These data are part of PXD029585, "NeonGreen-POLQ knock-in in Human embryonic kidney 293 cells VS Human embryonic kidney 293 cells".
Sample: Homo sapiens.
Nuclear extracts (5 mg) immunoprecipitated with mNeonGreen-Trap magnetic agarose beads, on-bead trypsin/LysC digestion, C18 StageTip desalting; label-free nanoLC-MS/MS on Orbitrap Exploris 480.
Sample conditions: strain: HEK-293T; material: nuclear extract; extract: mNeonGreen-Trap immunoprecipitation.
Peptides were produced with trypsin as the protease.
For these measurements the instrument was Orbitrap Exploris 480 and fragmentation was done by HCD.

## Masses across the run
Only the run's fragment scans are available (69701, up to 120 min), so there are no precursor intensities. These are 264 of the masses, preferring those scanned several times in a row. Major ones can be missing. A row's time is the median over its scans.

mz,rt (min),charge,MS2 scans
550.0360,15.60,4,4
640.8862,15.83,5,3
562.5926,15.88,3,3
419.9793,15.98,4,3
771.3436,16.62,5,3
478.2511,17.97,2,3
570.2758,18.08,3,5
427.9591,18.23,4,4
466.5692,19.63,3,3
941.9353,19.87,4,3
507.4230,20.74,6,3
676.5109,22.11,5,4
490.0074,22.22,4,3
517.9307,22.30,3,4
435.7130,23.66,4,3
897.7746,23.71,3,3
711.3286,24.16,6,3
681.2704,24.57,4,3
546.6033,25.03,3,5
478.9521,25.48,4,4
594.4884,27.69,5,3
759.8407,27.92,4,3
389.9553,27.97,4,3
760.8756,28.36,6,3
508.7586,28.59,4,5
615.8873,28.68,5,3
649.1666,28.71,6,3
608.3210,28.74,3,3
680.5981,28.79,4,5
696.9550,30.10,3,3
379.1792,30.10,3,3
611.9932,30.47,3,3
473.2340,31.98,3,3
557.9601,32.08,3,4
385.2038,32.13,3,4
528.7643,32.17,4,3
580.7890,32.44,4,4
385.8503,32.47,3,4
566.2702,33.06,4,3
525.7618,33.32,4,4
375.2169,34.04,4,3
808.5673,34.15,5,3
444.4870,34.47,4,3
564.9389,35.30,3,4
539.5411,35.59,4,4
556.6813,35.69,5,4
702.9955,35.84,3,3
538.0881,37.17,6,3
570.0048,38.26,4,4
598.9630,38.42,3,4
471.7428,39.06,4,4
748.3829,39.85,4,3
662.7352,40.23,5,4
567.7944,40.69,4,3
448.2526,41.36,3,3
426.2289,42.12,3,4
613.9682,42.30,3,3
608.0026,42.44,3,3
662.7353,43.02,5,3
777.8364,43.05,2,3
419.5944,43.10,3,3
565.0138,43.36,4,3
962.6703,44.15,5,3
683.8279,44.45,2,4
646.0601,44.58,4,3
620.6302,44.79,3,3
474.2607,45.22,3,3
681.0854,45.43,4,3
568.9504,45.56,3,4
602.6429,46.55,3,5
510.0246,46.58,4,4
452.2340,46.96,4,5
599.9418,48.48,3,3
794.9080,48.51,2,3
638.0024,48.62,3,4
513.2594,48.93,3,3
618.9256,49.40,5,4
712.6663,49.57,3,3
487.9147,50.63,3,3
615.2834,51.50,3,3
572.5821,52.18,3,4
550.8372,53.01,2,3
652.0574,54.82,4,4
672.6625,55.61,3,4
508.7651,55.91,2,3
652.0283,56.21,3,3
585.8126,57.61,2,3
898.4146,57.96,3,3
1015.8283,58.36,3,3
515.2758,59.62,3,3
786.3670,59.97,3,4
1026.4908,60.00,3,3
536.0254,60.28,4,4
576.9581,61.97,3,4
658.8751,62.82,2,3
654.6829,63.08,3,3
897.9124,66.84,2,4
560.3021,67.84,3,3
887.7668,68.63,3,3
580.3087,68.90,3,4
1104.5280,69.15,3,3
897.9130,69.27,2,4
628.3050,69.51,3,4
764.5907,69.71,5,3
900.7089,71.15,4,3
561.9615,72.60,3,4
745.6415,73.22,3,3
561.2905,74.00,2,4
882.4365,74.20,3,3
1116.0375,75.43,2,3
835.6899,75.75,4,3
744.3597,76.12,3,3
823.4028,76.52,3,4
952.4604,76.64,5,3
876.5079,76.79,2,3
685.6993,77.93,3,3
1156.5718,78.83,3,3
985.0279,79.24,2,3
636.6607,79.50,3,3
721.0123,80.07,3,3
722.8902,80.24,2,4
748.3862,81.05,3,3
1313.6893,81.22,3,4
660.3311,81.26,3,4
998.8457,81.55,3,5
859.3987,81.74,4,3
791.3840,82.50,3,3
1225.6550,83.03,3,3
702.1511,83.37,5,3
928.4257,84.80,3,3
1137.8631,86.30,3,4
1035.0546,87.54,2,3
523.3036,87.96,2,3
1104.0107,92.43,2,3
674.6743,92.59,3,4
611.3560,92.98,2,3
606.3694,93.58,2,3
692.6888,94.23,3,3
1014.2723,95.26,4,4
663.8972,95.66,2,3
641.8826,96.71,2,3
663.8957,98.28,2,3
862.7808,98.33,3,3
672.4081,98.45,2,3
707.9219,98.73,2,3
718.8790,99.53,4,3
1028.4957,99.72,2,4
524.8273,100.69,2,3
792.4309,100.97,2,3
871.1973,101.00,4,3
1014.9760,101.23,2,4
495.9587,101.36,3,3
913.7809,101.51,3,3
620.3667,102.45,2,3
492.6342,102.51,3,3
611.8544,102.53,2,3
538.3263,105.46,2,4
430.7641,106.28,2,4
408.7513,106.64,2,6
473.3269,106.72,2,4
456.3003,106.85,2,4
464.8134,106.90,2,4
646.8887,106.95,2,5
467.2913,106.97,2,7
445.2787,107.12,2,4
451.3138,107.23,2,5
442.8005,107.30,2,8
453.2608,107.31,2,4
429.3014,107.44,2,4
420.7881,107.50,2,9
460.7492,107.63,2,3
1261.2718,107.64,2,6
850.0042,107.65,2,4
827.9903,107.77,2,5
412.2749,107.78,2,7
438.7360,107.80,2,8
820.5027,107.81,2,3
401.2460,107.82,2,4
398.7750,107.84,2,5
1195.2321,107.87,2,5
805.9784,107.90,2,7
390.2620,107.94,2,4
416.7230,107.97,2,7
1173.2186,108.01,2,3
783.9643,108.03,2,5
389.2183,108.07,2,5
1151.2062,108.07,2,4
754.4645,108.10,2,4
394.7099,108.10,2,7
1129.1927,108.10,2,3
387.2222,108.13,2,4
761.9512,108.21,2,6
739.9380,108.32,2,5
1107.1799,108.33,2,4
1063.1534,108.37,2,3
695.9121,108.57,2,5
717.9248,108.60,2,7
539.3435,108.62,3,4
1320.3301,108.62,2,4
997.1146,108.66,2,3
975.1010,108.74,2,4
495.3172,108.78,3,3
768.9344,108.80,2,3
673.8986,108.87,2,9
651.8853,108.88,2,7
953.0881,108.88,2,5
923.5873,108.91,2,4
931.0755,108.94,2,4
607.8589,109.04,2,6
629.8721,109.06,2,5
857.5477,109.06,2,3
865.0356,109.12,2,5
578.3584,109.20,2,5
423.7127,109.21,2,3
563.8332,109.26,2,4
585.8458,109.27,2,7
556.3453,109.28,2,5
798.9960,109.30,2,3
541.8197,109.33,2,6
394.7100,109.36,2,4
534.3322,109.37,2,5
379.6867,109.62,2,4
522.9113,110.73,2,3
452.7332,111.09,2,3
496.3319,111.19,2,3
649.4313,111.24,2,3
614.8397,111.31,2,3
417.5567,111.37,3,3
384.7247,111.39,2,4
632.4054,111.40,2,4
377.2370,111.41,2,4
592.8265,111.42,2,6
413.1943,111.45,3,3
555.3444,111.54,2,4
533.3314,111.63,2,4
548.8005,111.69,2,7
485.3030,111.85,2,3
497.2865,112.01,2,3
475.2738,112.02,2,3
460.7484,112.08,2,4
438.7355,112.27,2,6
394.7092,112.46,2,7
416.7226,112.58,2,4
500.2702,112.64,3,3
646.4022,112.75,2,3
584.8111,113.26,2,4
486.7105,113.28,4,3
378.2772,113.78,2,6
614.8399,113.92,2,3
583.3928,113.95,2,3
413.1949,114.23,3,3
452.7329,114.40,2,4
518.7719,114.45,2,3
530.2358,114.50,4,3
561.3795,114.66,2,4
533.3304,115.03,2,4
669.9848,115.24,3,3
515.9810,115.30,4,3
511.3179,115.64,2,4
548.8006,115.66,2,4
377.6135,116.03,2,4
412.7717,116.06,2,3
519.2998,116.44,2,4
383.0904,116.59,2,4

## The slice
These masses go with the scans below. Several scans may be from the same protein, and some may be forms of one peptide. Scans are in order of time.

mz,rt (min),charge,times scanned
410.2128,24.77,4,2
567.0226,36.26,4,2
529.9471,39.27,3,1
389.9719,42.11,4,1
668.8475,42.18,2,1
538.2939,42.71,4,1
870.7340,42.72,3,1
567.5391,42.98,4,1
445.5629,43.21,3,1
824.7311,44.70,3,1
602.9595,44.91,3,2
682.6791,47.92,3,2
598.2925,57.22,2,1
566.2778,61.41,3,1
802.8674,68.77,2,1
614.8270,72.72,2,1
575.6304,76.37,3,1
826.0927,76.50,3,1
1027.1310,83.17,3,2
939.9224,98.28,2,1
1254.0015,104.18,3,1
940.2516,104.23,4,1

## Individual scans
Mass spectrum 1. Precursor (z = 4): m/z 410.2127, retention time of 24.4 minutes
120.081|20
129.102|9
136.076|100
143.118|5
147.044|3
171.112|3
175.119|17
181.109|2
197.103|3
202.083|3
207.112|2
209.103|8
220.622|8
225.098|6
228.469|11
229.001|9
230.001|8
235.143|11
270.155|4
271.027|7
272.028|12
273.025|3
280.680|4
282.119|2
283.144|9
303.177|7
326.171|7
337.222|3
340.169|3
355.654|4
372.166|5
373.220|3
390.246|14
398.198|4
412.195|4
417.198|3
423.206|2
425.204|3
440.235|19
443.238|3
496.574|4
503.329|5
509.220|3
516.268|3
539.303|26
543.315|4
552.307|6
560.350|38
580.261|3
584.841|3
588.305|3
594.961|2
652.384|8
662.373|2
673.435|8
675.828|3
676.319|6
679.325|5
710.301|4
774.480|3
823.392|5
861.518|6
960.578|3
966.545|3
Fragment assignments: y1 +R at 175.119, y2 +Q at 303.177, y3 +H at 440.235, y3^2 at 220.622, y4 +V at 539.303, y4^2 at 270.155, y5 +I at 652.384, y8 +SNL at 966.545, y9^2 +H at 552.307, y11^3 +SH at 443.238, y3-NH3 at 423.206, a2 at 283.144, internal-SH-CO at 197.103, internal-SN at 202.083, internal-SH at 225.098, internal-FSH at 372.166, internal-FSHH at 509.220, F immonium at 120.081, Y immonium at 136.076
What it could be:
* YFSHHSNLIVHQR, 0.99
Probably co-isolated: VYAHHAVSTLGISKR/4 at m/z 410.48, with y3 at 390.246, y4 at 503.329, y5 at 560.350, y6 at 673.435, b6 at 679.325, y7 at 774.480, y8 at 861.518, y9 at 960.578

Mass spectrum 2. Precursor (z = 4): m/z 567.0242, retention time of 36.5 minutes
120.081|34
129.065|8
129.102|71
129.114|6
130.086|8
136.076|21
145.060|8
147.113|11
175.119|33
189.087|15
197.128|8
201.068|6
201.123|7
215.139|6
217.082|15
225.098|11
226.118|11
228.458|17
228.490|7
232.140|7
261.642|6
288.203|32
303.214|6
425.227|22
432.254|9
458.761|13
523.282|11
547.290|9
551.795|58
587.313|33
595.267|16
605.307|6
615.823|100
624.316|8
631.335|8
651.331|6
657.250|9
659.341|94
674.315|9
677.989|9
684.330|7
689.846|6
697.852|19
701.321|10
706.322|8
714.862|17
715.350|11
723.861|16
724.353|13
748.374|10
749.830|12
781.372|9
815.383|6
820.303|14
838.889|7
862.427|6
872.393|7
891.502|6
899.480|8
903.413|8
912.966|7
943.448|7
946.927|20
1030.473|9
Fragment assignments: y1 +K at 147.113, y2 +R at 303.214, y3 +E at 432.254, y4 +D at 547.290, y10^2 at 624.316, y11^2 +F at 697.852, y12^2 +T at 748.374, y14^2 +DL at 862.427, y15^2 +T at 912.966, b2 +SE at 217.082, b6 at 657.250, y1-H2O at 129.102, y1-NH3 at 130.086, a2 at 189.087, F immonium at 120.081, R immonium at 129.114
What it could be:
* SESHTDLTFSRELTNDERK, 0.99

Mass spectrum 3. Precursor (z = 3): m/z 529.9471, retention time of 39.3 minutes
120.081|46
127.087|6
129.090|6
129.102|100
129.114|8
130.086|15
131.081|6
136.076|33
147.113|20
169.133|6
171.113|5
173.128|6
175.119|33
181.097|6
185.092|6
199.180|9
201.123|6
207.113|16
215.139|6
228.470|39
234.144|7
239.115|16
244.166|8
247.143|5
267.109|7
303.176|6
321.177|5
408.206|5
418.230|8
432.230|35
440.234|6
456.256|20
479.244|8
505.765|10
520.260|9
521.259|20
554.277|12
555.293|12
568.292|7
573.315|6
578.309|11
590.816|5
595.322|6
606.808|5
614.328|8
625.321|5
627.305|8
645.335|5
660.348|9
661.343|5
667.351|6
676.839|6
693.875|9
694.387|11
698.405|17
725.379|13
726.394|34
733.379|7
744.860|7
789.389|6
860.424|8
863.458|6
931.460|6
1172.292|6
Fragment assignments: y1 +K at 147.113, y2 +S at 234.144, y3 +S at 321.177, y4 +S at 408.206, y5 +A at 479.244, y6 +V at 578.309, y7 +F at 725.379, b6 at 726.394, b7 +H at 863.458, b7^2 at 432.230, b8^2 +F at 505.765, b9^2 +V at 555.293, b10^2 +A at 590.816, y1-H2O at 129.102, y1-NH3 at 130.086, b11-H2O^2 at 625.321, F immonium at 120.081, R immonium at 129.114
What it could be:
* PRFEPVHFVASSSK, 0.99

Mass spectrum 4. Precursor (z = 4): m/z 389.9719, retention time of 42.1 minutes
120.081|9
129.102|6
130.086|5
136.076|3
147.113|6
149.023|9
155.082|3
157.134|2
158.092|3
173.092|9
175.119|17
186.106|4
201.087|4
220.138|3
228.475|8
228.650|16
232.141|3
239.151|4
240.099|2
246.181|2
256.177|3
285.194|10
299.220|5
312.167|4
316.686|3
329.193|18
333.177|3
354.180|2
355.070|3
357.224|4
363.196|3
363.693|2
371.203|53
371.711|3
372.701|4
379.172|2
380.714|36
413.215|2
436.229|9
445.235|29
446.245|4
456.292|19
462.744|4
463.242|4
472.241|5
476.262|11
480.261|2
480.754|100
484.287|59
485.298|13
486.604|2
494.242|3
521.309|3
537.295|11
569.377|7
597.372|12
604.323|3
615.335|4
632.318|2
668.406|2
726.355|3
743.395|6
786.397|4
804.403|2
Fragment assignments: y1 +R at 175.119, y2 +G at 232.141, y3 +P at 329.193, y4 +F at 476.262, y5^2 +R at 316.686, y6^2 +Q at 380.714, y7^2 +E at 445.235, y8^2 +A at 480.754, y9^2 +L at 537.295, y12^3 +RDL at 486.604, b2 +VR at 256.177, b3 +D at 371.203, b3^2 at 186.106, b4 +L at 484.287, b5 +L at 597.372, b6 +A at 668.406, y1-NH3 at 158.092, y3-NH3 at 312.167, y5-NH3 at 615.335, y6-NH3 at 743.395, y7-H2O^2 at 436.229, y8-NH3^2 at 472.241, b2-NH3 at 239.151, b2-NH3^2 at 120.081, b3-NH3 at 354.180, a4 at 456.292, a5 at 569.377, internal-PG at 155.082, internal-AE-CO at 173.092, internal-AE at 201.087
What it could be:
* VRDLLAEQRFPGR, 0.99

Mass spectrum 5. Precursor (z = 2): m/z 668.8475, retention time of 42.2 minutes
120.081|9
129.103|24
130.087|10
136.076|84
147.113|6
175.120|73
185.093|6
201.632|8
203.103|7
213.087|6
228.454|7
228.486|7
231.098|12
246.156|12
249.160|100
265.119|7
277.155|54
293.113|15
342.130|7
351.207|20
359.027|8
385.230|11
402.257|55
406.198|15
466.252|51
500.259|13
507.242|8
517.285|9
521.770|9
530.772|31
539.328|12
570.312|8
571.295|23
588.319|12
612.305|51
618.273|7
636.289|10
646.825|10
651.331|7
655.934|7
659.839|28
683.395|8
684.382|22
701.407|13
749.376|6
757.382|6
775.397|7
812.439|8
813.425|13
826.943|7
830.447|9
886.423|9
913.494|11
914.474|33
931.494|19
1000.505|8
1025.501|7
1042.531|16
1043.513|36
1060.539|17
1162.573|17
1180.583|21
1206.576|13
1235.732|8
Fragment assignments: none made
What it could be: no reliable match

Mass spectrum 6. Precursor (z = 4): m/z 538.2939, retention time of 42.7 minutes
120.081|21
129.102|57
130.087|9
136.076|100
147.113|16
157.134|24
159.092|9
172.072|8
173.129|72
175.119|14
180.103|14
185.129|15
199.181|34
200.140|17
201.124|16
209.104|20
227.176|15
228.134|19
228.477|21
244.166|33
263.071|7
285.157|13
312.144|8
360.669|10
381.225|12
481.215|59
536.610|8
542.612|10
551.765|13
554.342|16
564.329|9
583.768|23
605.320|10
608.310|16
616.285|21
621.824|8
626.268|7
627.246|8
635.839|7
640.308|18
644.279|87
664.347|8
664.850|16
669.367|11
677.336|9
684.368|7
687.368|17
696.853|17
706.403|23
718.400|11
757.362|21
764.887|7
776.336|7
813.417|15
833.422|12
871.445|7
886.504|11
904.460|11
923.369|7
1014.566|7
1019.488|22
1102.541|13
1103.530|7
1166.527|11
Fragment assignments: y1 +K at 147.113, y6 at 669.367, y12^2 at 621.824, y15^2 +GTQ at 764.887, y16^2 +P at 813.417, y16^3 at 542.612, b2 +AL at 185.129, y1-H2O at 129.102, y1-NH3 at 130.087, y13-NH3^2 at 677.336, a2 at 157.134
What it could be:
* ALLNLPGTQTSGEAKDGPPK(+27.99)K, 0.30

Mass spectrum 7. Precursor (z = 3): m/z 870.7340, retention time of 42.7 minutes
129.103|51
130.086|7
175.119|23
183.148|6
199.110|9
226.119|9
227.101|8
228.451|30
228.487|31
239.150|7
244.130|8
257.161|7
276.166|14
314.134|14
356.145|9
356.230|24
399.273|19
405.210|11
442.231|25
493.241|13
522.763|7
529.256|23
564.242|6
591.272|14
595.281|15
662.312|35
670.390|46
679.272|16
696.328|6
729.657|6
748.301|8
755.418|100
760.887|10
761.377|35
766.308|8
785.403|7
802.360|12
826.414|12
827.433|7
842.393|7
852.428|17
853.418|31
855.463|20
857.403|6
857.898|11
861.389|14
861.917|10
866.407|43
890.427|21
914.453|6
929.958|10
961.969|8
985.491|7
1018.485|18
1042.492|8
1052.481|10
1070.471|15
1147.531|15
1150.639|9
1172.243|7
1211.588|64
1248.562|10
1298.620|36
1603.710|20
Fragment assignments: y1 +R at 175.119, y2 +T at 276.166, y3 +E at 405.210, y5 +AD at 591.272, y6 +A at 662.312, y7 +V at 761.377, y8 +E at 890.427, y9 +Q at 1018.485, y10 +E at 1147.531, y11 +T at 1248.562, y14 +PEE at 1603.710, y14^2 at 802.360, y15^2 +K at 866.407, y19^2 at 1052.481, b2 +KQ at 257.161, b3 +V at 356.230, b5 +C(+47.98)G at 564.242, b6 +D at 679.272, b7 +S at 766.308, y15-H2O^2 at 857.403, y15-NH3^2 at 857.898, b2-H2O at 239.150, b7-H2O at 748.301, b8-H2O at 861.389, internal-PEE at 356.145
What it could be:
* KQVC(+47.98)GDSIKPEETEQEVAADETR, 0.90

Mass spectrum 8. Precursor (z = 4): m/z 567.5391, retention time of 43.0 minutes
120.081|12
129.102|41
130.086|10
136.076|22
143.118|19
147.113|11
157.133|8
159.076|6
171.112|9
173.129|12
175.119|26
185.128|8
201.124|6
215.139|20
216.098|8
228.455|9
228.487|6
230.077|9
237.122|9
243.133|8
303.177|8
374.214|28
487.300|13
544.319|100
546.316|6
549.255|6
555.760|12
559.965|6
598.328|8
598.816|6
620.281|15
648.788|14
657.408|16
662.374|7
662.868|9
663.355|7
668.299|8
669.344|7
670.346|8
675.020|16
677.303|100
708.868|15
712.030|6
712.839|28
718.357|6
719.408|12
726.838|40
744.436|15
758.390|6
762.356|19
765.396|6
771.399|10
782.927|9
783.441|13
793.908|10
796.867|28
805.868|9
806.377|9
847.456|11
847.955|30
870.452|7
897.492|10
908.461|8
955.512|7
Fragment assignments: y1 +R at 175.119, y2 +Q at 303.177, y3 +A at 374.214, y4 +L at 487.300, y5 +G at 544.319, y6 +L at 657.408, y7 +S at 744.436, b6 at 670.346, b7 +T at 771.399, b8 +H at 908.461, b10^2 +SD at 555.760, b11^2 +E at 620.281, b12^2 +G at 648.788, b13^2 +G at 677.303, b14^2 +V at 726.838, b15^2 +A at 762.356, b16^2 +S at 805.868, b13-H2O^2 at 668.299, b16-H2O^2 at 796.867, a2 at 159.076, internal-VA-CO at 143.118, internal-LA-CO at 157.133, internal-VA at 171.112, internal-VT-CO at 173.129, internal-LA at 185.128, internal-VT at 201.124, b16^2 13C at 806.377
What it could be:
* GEREVVTHSDEGGVASLGLAQR, 0.99

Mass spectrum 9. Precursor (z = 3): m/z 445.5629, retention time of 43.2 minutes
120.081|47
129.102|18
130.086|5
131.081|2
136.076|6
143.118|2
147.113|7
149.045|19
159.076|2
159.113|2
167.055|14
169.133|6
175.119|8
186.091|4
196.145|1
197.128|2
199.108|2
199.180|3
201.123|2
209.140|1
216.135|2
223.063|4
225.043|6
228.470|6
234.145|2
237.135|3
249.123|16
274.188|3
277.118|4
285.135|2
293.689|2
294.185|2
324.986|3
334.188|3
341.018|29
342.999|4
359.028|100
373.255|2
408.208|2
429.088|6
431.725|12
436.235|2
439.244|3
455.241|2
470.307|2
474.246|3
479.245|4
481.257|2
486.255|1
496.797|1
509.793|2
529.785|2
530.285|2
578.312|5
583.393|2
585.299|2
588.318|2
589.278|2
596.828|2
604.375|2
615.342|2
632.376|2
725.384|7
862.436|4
Relative to scan 3, the neutral mass is about 253.15 Da lighter. Shared peaks include scan 3's y1, y2, y4, y5, y6 and y7.
Fragment assignments: y1 +K at 147.113, y2 +S at 234.145, y4 +SS at 408.208, y5 +A at 479.245, y6 +V at 578.312, y7 +F at 725.384, y8 +H at 862.436, y8^2 at 431.725, y9^2 +V at 481.257, y10^2 +P at 529.785, b2 +FE at 277.118, y1-H2O at 129.102, y1-NH3 at 130.086, y2-H2O at 216.135, y11-H2O^2 at 585.299, a2 at 249.123, internal-PVH at 334.188, internal-HFVA at 455.241, F immonium at 120.081
What it could be:
* FEPVHFVASSSK, 0.99

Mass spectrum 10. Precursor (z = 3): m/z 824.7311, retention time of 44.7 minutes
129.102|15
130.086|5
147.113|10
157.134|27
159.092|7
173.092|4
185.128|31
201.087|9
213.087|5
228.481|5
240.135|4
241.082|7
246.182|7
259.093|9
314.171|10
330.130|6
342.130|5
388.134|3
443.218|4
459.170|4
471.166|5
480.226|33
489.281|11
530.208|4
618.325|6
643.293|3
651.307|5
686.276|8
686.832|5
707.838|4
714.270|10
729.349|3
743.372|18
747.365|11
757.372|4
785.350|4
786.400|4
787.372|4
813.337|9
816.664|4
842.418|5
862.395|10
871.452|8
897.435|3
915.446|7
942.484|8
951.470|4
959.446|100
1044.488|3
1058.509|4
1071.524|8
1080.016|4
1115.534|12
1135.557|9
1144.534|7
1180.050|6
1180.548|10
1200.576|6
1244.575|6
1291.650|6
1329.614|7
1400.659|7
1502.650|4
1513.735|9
Fragment assignments: y1 +K at 147.113, y2 +V at 246.182, y4 +GW at 489.281, y5 +E at 618.325, y6 +E at 747.365, y7 +D at 862.395, y8 +P at 959.446, y8^2 at 480.226, y9 +V at 1058.509, y10 +G at 1115.534, y11 +E at 1244.575, y13 +EE at 1502.650, y16^2 +KAK at 915.446, y19^2 +EEA at 1080.016, y20^2 +E at 1144.534, y21^2 +A at 1180.050, b2 +IA at 185.128, b3 +E at 314.171, b4 +E at 443.218, b6 +EA at 643.293, b8 +KA at 842.418, b13^2 at 707.838, b14 +V at 1513.735, b14^2 at 757.372, y1-H2O at 129.102, y1-NH3 at 130.086, y6-H2O at 729.349, a2 at 157.134, internal-AE-CO at 173.092, internal-AE at 201.087, internal-PD at 213.087, internal-EE-H2O at 241.082, internal-EE at 259.093, internal-AEE at 330.130, internal-PDE at 342.130, internal-EEE at 388.134, internal-AEEE at 459.170, internal-PDEEGW at 714.270, W immonium at 159.092, y21^2 13C at 1180.548
What it could be:
* IAEEEAKAKEEEGVPDEEGWVK, 0.99

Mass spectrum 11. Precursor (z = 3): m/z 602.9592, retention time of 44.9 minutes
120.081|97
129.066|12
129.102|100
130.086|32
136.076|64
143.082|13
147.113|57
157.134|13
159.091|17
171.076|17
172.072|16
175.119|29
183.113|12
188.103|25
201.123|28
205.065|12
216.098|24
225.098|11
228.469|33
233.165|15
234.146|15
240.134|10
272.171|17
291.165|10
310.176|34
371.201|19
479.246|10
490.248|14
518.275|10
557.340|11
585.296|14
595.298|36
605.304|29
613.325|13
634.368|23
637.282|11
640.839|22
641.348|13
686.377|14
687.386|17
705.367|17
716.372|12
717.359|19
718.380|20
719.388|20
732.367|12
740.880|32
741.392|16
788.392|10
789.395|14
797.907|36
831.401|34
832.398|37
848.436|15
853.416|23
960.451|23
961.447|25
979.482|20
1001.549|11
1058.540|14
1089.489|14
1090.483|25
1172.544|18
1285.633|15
Fragment assignments: y1 +K at 147.113, y2 +S at 234.146, y3 +H at 371.201, y4 +F at 518.275, y5 +S at 605.304, y6 +L at 718.380, b6 at 716.372, b7 +D at 831.401, b8 +E at 960.451, b9 +E at 1089.489, y1-H2O at 129.102, y1-NH3 at 130.086, a2 at 233.165, F immonium at 120.081, b8 13C at 961.447
What it could be:
* FLRPSDDEELSFHSK, 0.99

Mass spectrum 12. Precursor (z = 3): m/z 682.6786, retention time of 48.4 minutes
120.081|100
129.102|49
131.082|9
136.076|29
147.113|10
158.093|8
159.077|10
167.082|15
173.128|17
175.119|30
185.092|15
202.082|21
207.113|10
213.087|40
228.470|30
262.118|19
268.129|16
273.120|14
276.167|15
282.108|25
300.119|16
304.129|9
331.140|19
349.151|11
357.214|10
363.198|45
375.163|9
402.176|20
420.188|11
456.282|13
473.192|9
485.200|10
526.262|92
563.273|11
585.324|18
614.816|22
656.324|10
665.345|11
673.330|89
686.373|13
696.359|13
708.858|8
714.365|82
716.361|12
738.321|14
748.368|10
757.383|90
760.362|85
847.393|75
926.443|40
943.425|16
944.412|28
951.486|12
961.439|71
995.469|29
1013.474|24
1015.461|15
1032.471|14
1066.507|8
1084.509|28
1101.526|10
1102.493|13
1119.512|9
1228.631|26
Fragment assignments: y1 +R at 175.119, y11 at 1013.474, y12 +A at 1084.509, b18^2 at 757.383, y1-NH3 at 158.093, y11-H2O at 995.469, y12-H2O at 1066.507
What it could be:
* AALGHLAGEAAAAPGPGTPCASR, 0.60
Probably co-isolated: KLDVEEPDSANSSFYSTR/3 at m/z 682.32, with y2 at 276.167, b3 at 357.214, y3 at 363.198, b4 at 456.282, y4 at 526.262, b5 at 585.324, y5 at 673.330, b6 at 714.365, y6 at 760.362, y7 at 847.393, b8 at 926.443, y8 at 961.439, y9 at 1032.471, y10 at 1119.512

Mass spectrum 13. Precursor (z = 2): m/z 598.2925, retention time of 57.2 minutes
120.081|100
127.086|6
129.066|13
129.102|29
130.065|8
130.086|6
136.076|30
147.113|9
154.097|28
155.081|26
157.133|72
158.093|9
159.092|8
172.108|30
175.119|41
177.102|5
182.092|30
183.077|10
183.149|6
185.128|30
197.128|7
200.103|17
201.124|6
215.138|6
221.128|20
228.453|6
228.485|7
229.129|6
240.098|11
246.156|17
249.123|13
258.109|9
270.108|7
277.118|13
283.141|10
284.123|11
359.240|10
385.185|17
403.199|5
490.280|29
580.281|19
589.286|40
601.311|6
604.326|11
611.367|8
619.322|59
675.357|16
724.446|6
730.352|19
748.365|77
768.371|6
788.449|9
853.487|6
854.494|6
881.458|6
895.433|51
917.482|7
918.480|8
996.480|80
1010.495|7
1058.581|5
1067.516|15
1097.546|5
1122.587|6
Fragment assignments: none made
What it could be: no reliable match

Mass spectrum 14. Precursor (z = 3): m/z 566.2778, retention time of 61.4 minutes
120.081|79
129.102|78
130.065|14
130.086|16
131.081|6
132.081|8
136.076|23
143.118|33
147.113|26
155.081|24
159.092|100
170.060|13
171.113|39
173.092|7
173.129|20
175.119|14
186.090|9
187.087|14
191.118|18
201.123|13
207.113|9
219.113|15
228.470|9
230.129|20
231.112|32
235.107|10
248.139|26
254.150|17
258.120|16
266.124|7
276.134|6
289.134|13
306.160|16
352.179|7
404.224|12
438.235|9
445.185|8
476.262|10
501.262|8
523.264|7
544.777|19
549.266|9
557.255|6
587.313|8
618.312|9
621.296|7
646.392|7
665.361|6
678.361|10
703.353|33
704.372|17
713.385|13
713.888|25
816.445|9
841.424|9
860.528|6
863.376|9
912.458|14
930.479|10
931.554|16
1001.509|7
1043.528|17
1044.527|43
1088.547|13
Fragment assignments: y1 +K at 147.113, y3 +YQ at 438.235, y5 +HQ at 703.353, y5^2 at 352.179, y7 +NL at 930.479, y8 +A at 1001.509, y8^2 at 501.262, y9 +S at 1088.547, y9^2 at 544.777, y10^2 +F at 618.312, b2 +QF at 276.134, y1-H2O at 129.102, y1-NH3 at 130.086, y4-NH3 at 549.266, b3-NH3 at 445.185, b7-H2O at 863.376, b10-H2O^2 at 621.296, a2 at 248.139, F immonium at 120.081, Y immonium at 136.076, W immonium at 159.092
What it could be:
* QFWFSANLHQYQK, 0.99

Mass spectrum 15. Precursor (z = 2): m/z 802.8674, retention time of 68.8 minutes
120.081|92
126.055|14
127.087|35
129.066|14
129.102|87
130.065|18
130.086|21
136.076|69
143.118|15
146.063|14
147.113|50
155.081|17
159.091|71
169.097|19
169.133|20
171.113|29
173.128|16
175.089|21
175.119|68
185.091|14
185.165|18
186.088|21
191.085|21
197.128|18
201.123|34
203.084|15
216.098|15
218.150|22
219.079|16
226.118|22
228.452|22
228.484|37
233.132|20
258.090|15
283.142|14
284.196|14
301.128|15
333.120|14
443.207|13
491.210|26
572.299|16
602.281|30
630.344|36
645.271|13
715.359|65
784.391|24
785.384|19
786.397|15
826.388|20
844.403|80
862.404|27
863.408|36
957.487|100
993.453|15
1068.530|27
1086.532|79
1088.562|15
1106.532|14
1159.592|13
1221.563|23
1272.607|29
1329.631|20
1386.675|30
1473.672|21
Fragment assignments: y1 +K at 147.113, y2 +A at 218.150, y6 at 602.281, y7 +L at 715.359, y8 +E at 844.403, y9 +L at 957.487, y10 +E at 1086.532, y11 +W at 1272.607, y12 +G at 1329.631, y14 +SG at 1473.672, b2 +MS at 219.079, b4 +GG at 333.120, y1-H2O at 129.102, y1-NH3 at 130.086, y2-NH3 at 201.123, y8-H2O at 826.388, y10-H2O at 1068.530, b3-H2O at 258.090, a2 at 191.085, internal-GGW at 301.128, W immonium at 159.091
What it could be:
* MSGGWELELN(-17.03)GTEAK, 0.70

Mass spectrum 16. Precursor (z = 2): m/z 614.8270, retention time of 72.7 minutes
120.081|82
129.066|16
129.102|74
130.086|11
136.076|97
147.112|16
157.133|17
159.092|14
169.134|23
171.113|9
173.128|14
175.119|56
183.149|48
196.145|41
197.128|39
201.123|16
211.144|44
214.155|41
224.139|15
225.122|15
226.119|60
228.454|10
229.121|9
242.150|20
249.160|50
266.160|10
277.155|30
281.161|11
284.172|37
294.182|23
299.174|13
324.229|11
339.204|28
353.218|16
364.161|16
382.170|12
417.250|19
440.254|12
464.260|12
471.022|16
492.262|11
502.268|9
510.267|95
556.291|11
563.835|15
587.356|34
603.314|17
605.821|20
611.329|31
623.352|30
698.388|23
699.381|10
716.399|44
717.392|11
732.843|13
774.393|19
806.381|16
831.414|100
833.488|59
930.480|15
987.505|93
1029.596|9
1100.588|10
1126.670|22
Fragment assignments: y1 +R at 175.119, y4 +AFA at 464.260, y5 +F at 611.329, y6 +Y at 774.393, y7 +G at 831.414, y8 +V at 930.480, y9 +G at 987.505, y10 +L at 1100.588, b2 +QL at 242.150, b3 +G at 299.174, b2-H2O at 224.139, b2-NH3 at 225.122, b3-H2O at 281.161, a2 at 214.155, prec-H2O^2 at 605.821, F immonium at 120.081, Y immonium at 136.076
What it could be:
* QLGVGYFAFAR, 0.99

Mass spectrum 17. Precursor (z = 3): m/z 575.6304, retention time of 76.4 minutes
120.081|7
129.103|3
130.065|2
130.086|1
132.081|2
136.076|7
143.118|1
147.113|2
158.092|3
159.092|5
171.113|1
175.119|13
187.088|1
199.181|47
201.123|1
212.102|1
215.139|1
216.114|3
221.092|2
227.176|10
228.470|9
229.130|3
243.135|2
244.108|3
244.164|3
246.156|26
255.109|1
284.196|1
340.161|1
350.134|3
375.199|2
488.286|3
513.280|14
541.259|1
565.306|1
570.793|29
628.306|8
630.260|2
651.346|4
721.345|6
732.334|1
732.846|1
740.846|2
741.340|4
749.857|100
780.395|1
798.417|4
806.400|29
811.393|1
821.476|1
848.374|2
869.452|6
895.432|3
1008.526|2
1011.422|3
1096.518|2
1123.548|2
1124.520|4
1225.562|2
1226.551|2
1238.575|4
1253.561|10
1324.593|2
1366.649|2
Fragment assignments: y1 +R at 175.119, y2 +A at 246.156, y3 +E at 375.199, y4 +L at 488.286, y5 +Y at 651.346, y6 +F at 798.417, y7 +A at 869.452, y8^2 +R at 513.280, y9^2 +D at 570.793, y10^2 +D at 628.306, y11^2 +W at 721.345, y12^2 +G at 749.857, y13^2 +L at 806.400, b2 +LL at 227.176, b3 +G at 284.196, y1-NH3 at 158.092, y2-NH3 at 229.130, y8-NH3 at 1008.526, y9-NH3 at 1123.548, y10-NH3 at 1238.575, y12-H2O^2 at 740.846, y12-NH3^2 at 741.340, a2 at 199.181, internal-LG-CO at 143.118, internal-LG at 171.113, internal-LE-CO at 215.139, internal-GW-CO at 216.114, internal-LE at 243.135, internal-GW at 244.108, F immonium at 120.081, Y immonium at 136.076, W immonium at 159.092
What it could be:
* LLGWDDRAFYLEAR, 0.99

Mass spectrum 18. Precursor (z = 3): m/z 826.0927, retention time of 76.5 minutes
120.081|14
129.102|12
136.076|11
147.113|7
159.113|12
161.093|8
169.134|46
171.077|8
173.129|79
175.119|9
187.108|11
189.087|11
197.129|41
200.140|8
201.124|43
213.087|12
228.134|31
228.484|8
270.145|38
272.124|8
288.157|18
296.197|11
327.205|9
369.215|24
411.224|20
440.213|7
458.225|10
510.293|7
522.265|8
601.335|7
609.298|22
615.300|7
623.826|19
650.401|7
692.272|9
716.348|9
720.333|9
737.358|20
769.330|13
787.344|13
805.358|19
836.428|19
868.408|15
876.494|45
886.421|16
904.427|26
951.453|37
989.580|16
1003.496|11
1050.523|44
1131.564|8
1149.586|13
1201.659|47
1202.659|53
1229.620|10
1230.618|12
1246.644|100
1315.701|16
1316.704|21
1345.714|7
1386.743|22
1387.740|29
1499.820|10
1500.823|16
Fragment assignments: y1 +K at 147.113, y4 +NNF at 522.265, y5 +S at 609.298, y6 +Q at 737.358, y7 +V at 836.428, y8 +D at 951.453, y9 +V at 1050.523, y10 +V at 1149.586, y11 +P at 1246.644, y11^2 at 623.826, y12 +V at 1345.714, b2 +ST at 189.087, b7 at 692.272, b8 +L at 805.358, b9 +V at 904.427, b10 +V at 1003.496, b12 +QV at 1230.618, y1-H2O at 129.102, y6-NH3 at 720.333, y11-NH3 at 1229.620, b2-H2O at 171.077, b3-H2O at 272.124, b8-H2O at 787.344, b9-H2O at 886.421, a2 at 161.093, internal-VPV at 296.197, internal-VVQ at 327.205, internal-PVVD at 411.224, internal-PVVDV at 510.293, F immonium at 120.081
What it could be:
* STTSGEELVVQVPVVDVQSNNFK, 0.99
Probably co-isolated: SLSVLSSSTIIANPDIPEAYKLR/3 at m/z 825.46, with y1 at 175.119, b2 at 201.124, b3 at 288.157, y5 at 650.401, y7 at 876.494, y8 at 989.580, y10 at 1201.659, y11 at 1315.701, y12 at 1386.743, y13 at 1499.820

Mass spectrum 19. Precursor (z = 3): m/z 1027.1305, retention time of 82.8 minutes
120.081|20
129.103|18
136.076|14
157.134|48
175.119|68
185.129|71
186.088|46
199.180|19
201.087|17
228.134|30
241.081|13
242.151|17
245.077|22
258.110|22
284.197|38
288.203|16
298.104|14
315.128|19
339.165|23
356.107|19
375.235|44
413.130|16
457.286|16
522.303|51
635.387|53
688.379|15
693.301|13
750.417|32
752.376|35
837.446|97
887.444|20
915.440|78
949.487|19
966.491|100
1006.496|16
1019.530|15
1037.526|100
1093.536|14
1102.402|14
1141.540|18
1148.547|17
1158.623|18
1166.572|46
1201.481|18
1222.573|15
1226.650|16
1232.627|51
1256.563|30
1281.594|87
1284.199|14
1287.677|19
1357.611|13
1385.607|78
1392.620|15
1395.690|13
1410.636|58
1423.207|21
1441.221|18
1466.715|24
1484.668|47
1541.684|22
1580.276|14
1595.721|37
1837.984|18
Fragment assignments: y1 +R at 175.119, y2 +I at 288.203, y3 +S at 375.235, y4 +F at 522.303, y5 +I at 635.387, y6 +D at 750.417, y7 +S at 837.446, y8 +E at 966.491, y9 +A at 1037.526, y10 +E at 1166.572, y11 +D at 1281.594, y12 +E at 1410.636, y14 +GQ at 1595.721, b2 +AL at 185.129, b3 +V at 284.197, b7 at 752.376, b8 +Y at 915.440, b10 +PE at 1141.540, b11 +D at 1256.563, b12 +E at 1385.607, b12^2 at 693.301, b13 +V at 1484.668, b14 +G at 1541.684, y12-H2O at 1392.620, a2 at 157.134, a8 at 887.444, a12 at 1357.611, internal-GQ at 186.088, internal-EA at 201.087, internal-ED at 245.077, internal-QE at 258.110, internal-GQE at 315.128, F immonium at 120.081, Y immonium at 136.076
What it could be:
* ALVLDCHYPEDEVGQEDEAESDIFSIR, 0.99

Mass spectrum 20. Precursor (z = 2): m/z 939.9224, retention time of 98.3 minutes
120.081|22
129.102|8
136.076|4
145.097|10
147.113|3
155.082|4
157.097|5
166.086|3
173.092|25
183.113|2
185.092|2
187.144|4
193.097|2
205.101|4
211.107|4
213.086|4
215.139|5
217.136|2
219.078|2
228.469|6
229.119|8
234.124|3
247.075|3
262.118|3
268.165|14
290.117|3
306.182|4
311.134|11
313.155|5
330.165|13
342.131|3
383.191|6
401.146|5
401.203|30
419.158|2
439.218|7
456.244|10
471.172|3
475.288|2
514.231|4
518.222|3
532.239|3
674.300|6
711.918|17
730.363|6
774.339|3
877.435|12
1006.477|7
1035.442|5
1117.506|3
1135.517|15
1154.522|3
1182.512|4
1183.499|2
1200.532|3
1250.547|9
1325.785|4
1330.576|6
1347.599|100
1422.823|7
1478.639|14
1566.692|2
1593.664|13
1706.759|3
Fragment assignments: y1 +F at 166.086, y2 +F at 313.155, y5 +RFN at 730.363, y6 +F at 877.435, y7 +E at 1006.477, y8 +E at 1135.517, y9 +D at 1250.547, y10 +P at 1347.599, y10^2 at 674.300, y11 +M at 1478.639, y12 +D at 1593.664, y13 +L at 1706.759, b2 +AT at 173.092, b4 +LD at 401.203, b5 +M at 532.239, b13 at 1566.692, y8-H2O at 1117.506, y10-NH3 at 1330.576, b2-H2O at 155.082, b3-H2O at 268.165, b4-H2O at 383.191, b5-H2O at 514.231, a2 at 145.097, internal-PD-CO at 185.092, internal-TL-CO at 187.144, internal-PD at 213.086, internal-TL at 215.139, internal-DM-CO at 219.078, internal-LD at 229.119, internal-FN-CO at 234.124, internal-DM at 247.075, internal-FN at 262.118, internal-TLD at 330.165, internal-PDE at 342.131, internal-PDEE at 471.172, internal-PDEEFR at 774.339, F immonium at 120.081
What it could be:
* ATLDMPDEEFRFNFF, 0.99

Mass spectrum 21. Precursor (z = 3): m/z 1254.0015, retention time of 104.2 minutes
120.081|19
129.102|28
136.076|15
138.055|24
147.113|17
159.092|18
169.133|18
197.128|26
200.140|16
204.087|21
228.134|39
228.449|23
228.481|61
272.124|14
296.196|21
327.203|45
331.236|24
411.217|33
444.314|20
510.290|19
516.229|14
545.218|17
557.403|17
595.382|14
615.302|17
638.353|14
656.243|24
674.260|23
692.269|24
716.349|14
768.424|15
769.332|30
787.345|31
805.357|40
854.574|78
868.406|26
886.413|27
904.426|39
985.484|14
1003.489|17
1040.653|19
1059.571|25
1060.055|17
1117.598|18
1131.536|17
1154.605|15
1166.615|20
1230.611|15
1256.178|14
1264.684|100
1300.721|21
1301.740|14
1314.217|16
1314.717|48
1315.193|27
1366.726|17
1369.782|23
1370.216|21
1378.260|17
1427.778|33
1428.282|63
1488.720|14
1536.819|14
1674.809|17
Fragment assignments: y1 +K at 147.113, y3 +AI at 331.236, y4 +L at 444.314, y5 +L at 557.403, y8 +PSL at 854.574, y9 +W at 1040.653, y11 +EM at 1300.721, y18^2 at 1059.571, y20^2 +VD at 1166.615, y22^2 +PV at 1264.684, y23^2 +V at 1314.217, y24^2 +Q at 1378.260, y25^2 +V at 1427.778, b7 at 692.269, b8 +L at 805.357, b9 +V at 904.426, b10 +V at 1003.489, b11 +Q at 1131.536, b12 +V at 1230.611, y1-H2O at 129.102, y22-NH3^2 at 1256.178, b3-H2O at 272.124, b6-H2O at 545.218, b7-H2O at 674.260, b8-H2O at 787.345, b9-H2O at 886.413, b10-H2O at 985.484, internal-VP-CO at 169.133, internal-VP at 197.128, internal-VQ-CO at 200.140, internal-VQ at 228.134, internal-VPV at 296.196, internal-VVQ at 327.203, internal-PVVDV at 510.290, internal-PSLLLA at 595.382, internal-PVVDVQ at 638.353, F immonium at 120.081, W immonium at 159.092, y23^2 13C at 1314.717, y25^2 13C at 1428.282
What it could be:
* STTSGEELVVQVPVVDVQSNNFKEMWPSLLLAIK selected as M+2, 0.90

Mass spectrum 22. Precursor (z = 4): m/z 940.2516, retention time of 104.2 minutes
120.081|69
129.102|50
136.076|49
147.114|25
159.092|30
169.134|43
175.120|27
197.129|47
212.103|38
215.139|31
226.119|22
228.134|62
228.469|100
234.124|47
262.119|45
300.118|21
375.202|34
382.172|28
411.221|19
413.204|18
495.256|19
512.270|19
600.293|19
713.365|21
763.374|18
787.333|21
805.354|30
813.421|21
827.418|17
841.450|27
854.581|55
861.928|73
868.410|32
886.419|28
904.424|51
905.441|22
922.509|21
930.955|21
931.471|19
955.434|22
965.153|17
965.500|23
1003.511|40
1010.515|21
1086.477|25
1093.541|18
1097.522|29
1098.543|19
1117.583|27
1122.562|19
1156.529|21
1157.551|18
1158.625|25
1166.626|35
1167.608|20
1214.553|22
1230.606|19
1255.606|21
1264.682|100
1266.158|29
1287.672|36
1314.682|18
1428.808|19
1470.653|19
Compared with scan 18, the neutral mass is about 1281.72 Da heavier. Recurring here: scan 18's b8, b9, b10, b12 and y1. Shifted by that mass, divided by the ion's charge: scan 18's y11^2 to 1264.682 (y22^2 here).
Fragment assignments: y1 +K at 147.114, y8 at 854.581, y12 at 1428.808, y20^2 at 1166.626, y22^2 +PV at 1264.682, b8 at 805.354, b9 +V at 904.424, b10 +V at 1003.511, b12 +QV at 1230.606, y1-H2O at 129.102, b8-H2O at 787.333, b9-H2O at 886.419, internal-PVVD at 411.221, F immonium at 120.081, W immonium at 159.092
What it could be:
* STTSGEELVVQVPVVDVQSNNFKEMWPSLLLAIK, 0.60

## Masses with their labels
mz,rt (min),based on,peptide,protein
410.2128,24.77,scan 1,YFSHHSNLIVHQR,ZNF134
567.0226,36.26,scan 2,SESHTDLTFSRELTNDERK,NKRF
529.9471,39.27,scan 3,PRFEPVHFVASSSK,NKRF
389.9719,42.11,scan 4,VRDLLAEQRFPGR,THEM6
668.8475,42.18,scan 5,unknown,-
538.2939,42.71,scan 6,ALLNLPGTQTSGEAKDGPPK(+27.99)K (only a guess),"TOE1, if the peptide is right"
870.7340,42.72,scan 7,KQVC(+47.98)GDSIKPEETEQEVAADETR,TOE1
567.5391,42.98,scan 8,GEREVVTHSDEGGVASLGLAQR,TROAP
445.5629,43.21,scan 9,FEPVHFVASSSK,NKRF
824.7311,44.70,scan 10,IAEEEAKAKEEEGVPDEEGWVK,RRP7A (or a close relative)
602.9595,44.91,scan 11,FLRPSDDEELSFHSK,CWF19L2
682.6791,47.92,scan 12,AALGHLAGEAAAAPGPGTPCASR (uncertain),"C8orf33, if the peptide is right"
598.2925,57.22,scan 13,unknown,-
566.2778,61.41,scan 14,QFWFSANLHQYQK,ZNF134
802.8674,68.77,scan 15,MSGGWELELN(-17.03)GTEAK (uncertain),"C1QBP, if the peptide is right"
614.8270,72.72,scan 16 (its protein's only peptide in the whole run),QLGVGYFAFAR,CCDC174 (rests on one peptide)
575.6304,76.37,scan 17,LLGWDDRAFYLEAR,THEM6
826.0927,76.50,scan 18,STTSGEELVVQVPVVDVQSNNFK,TOE1
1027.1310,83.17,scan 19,ALVLDCHYPEDEVGQEDEAESDIFSIR,C1QBP
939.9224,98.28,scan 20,ATLDMPDEEFRFNFF,C8orf33
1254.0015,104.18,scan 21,STTSGEELVVQVPVVDVQSNNFKEMWPSLLLAIK selected as M+2,TOE1
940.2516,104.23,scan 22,STTSGEELVVQVPVVDVQSNNFKEMWPSLLLAIK (uncertain),"TOE1, if the peptide is right"

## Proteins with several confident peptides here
- Scans 1 and 14: 2 peptides of Zinc finger protein 134 (ZNF134, P52741). These scans cover residues 86-98 and 268-280 of its 427 residues.
- Scans 2, 3 and 9: 3 peptides of NF-kappa-B-repressing factor (NKRF, O15226). These scans cover residues 55-68 and 616-634 of its 690 residues.
- Scans 4 and 17: 2 peptides of Protein THEM6 (THEM6, Q8WUY1). These scans cover residues 41-53 and 123-136 of its 208 residues.
- Scans 7, 18 and 21: 3 peptides of Target of EGR1 protein 1 (TOE1, Q96GM8). These scans cover residues 23-56 and 368-390 of its 510 residues. Scans 6 and 22 may belong here too.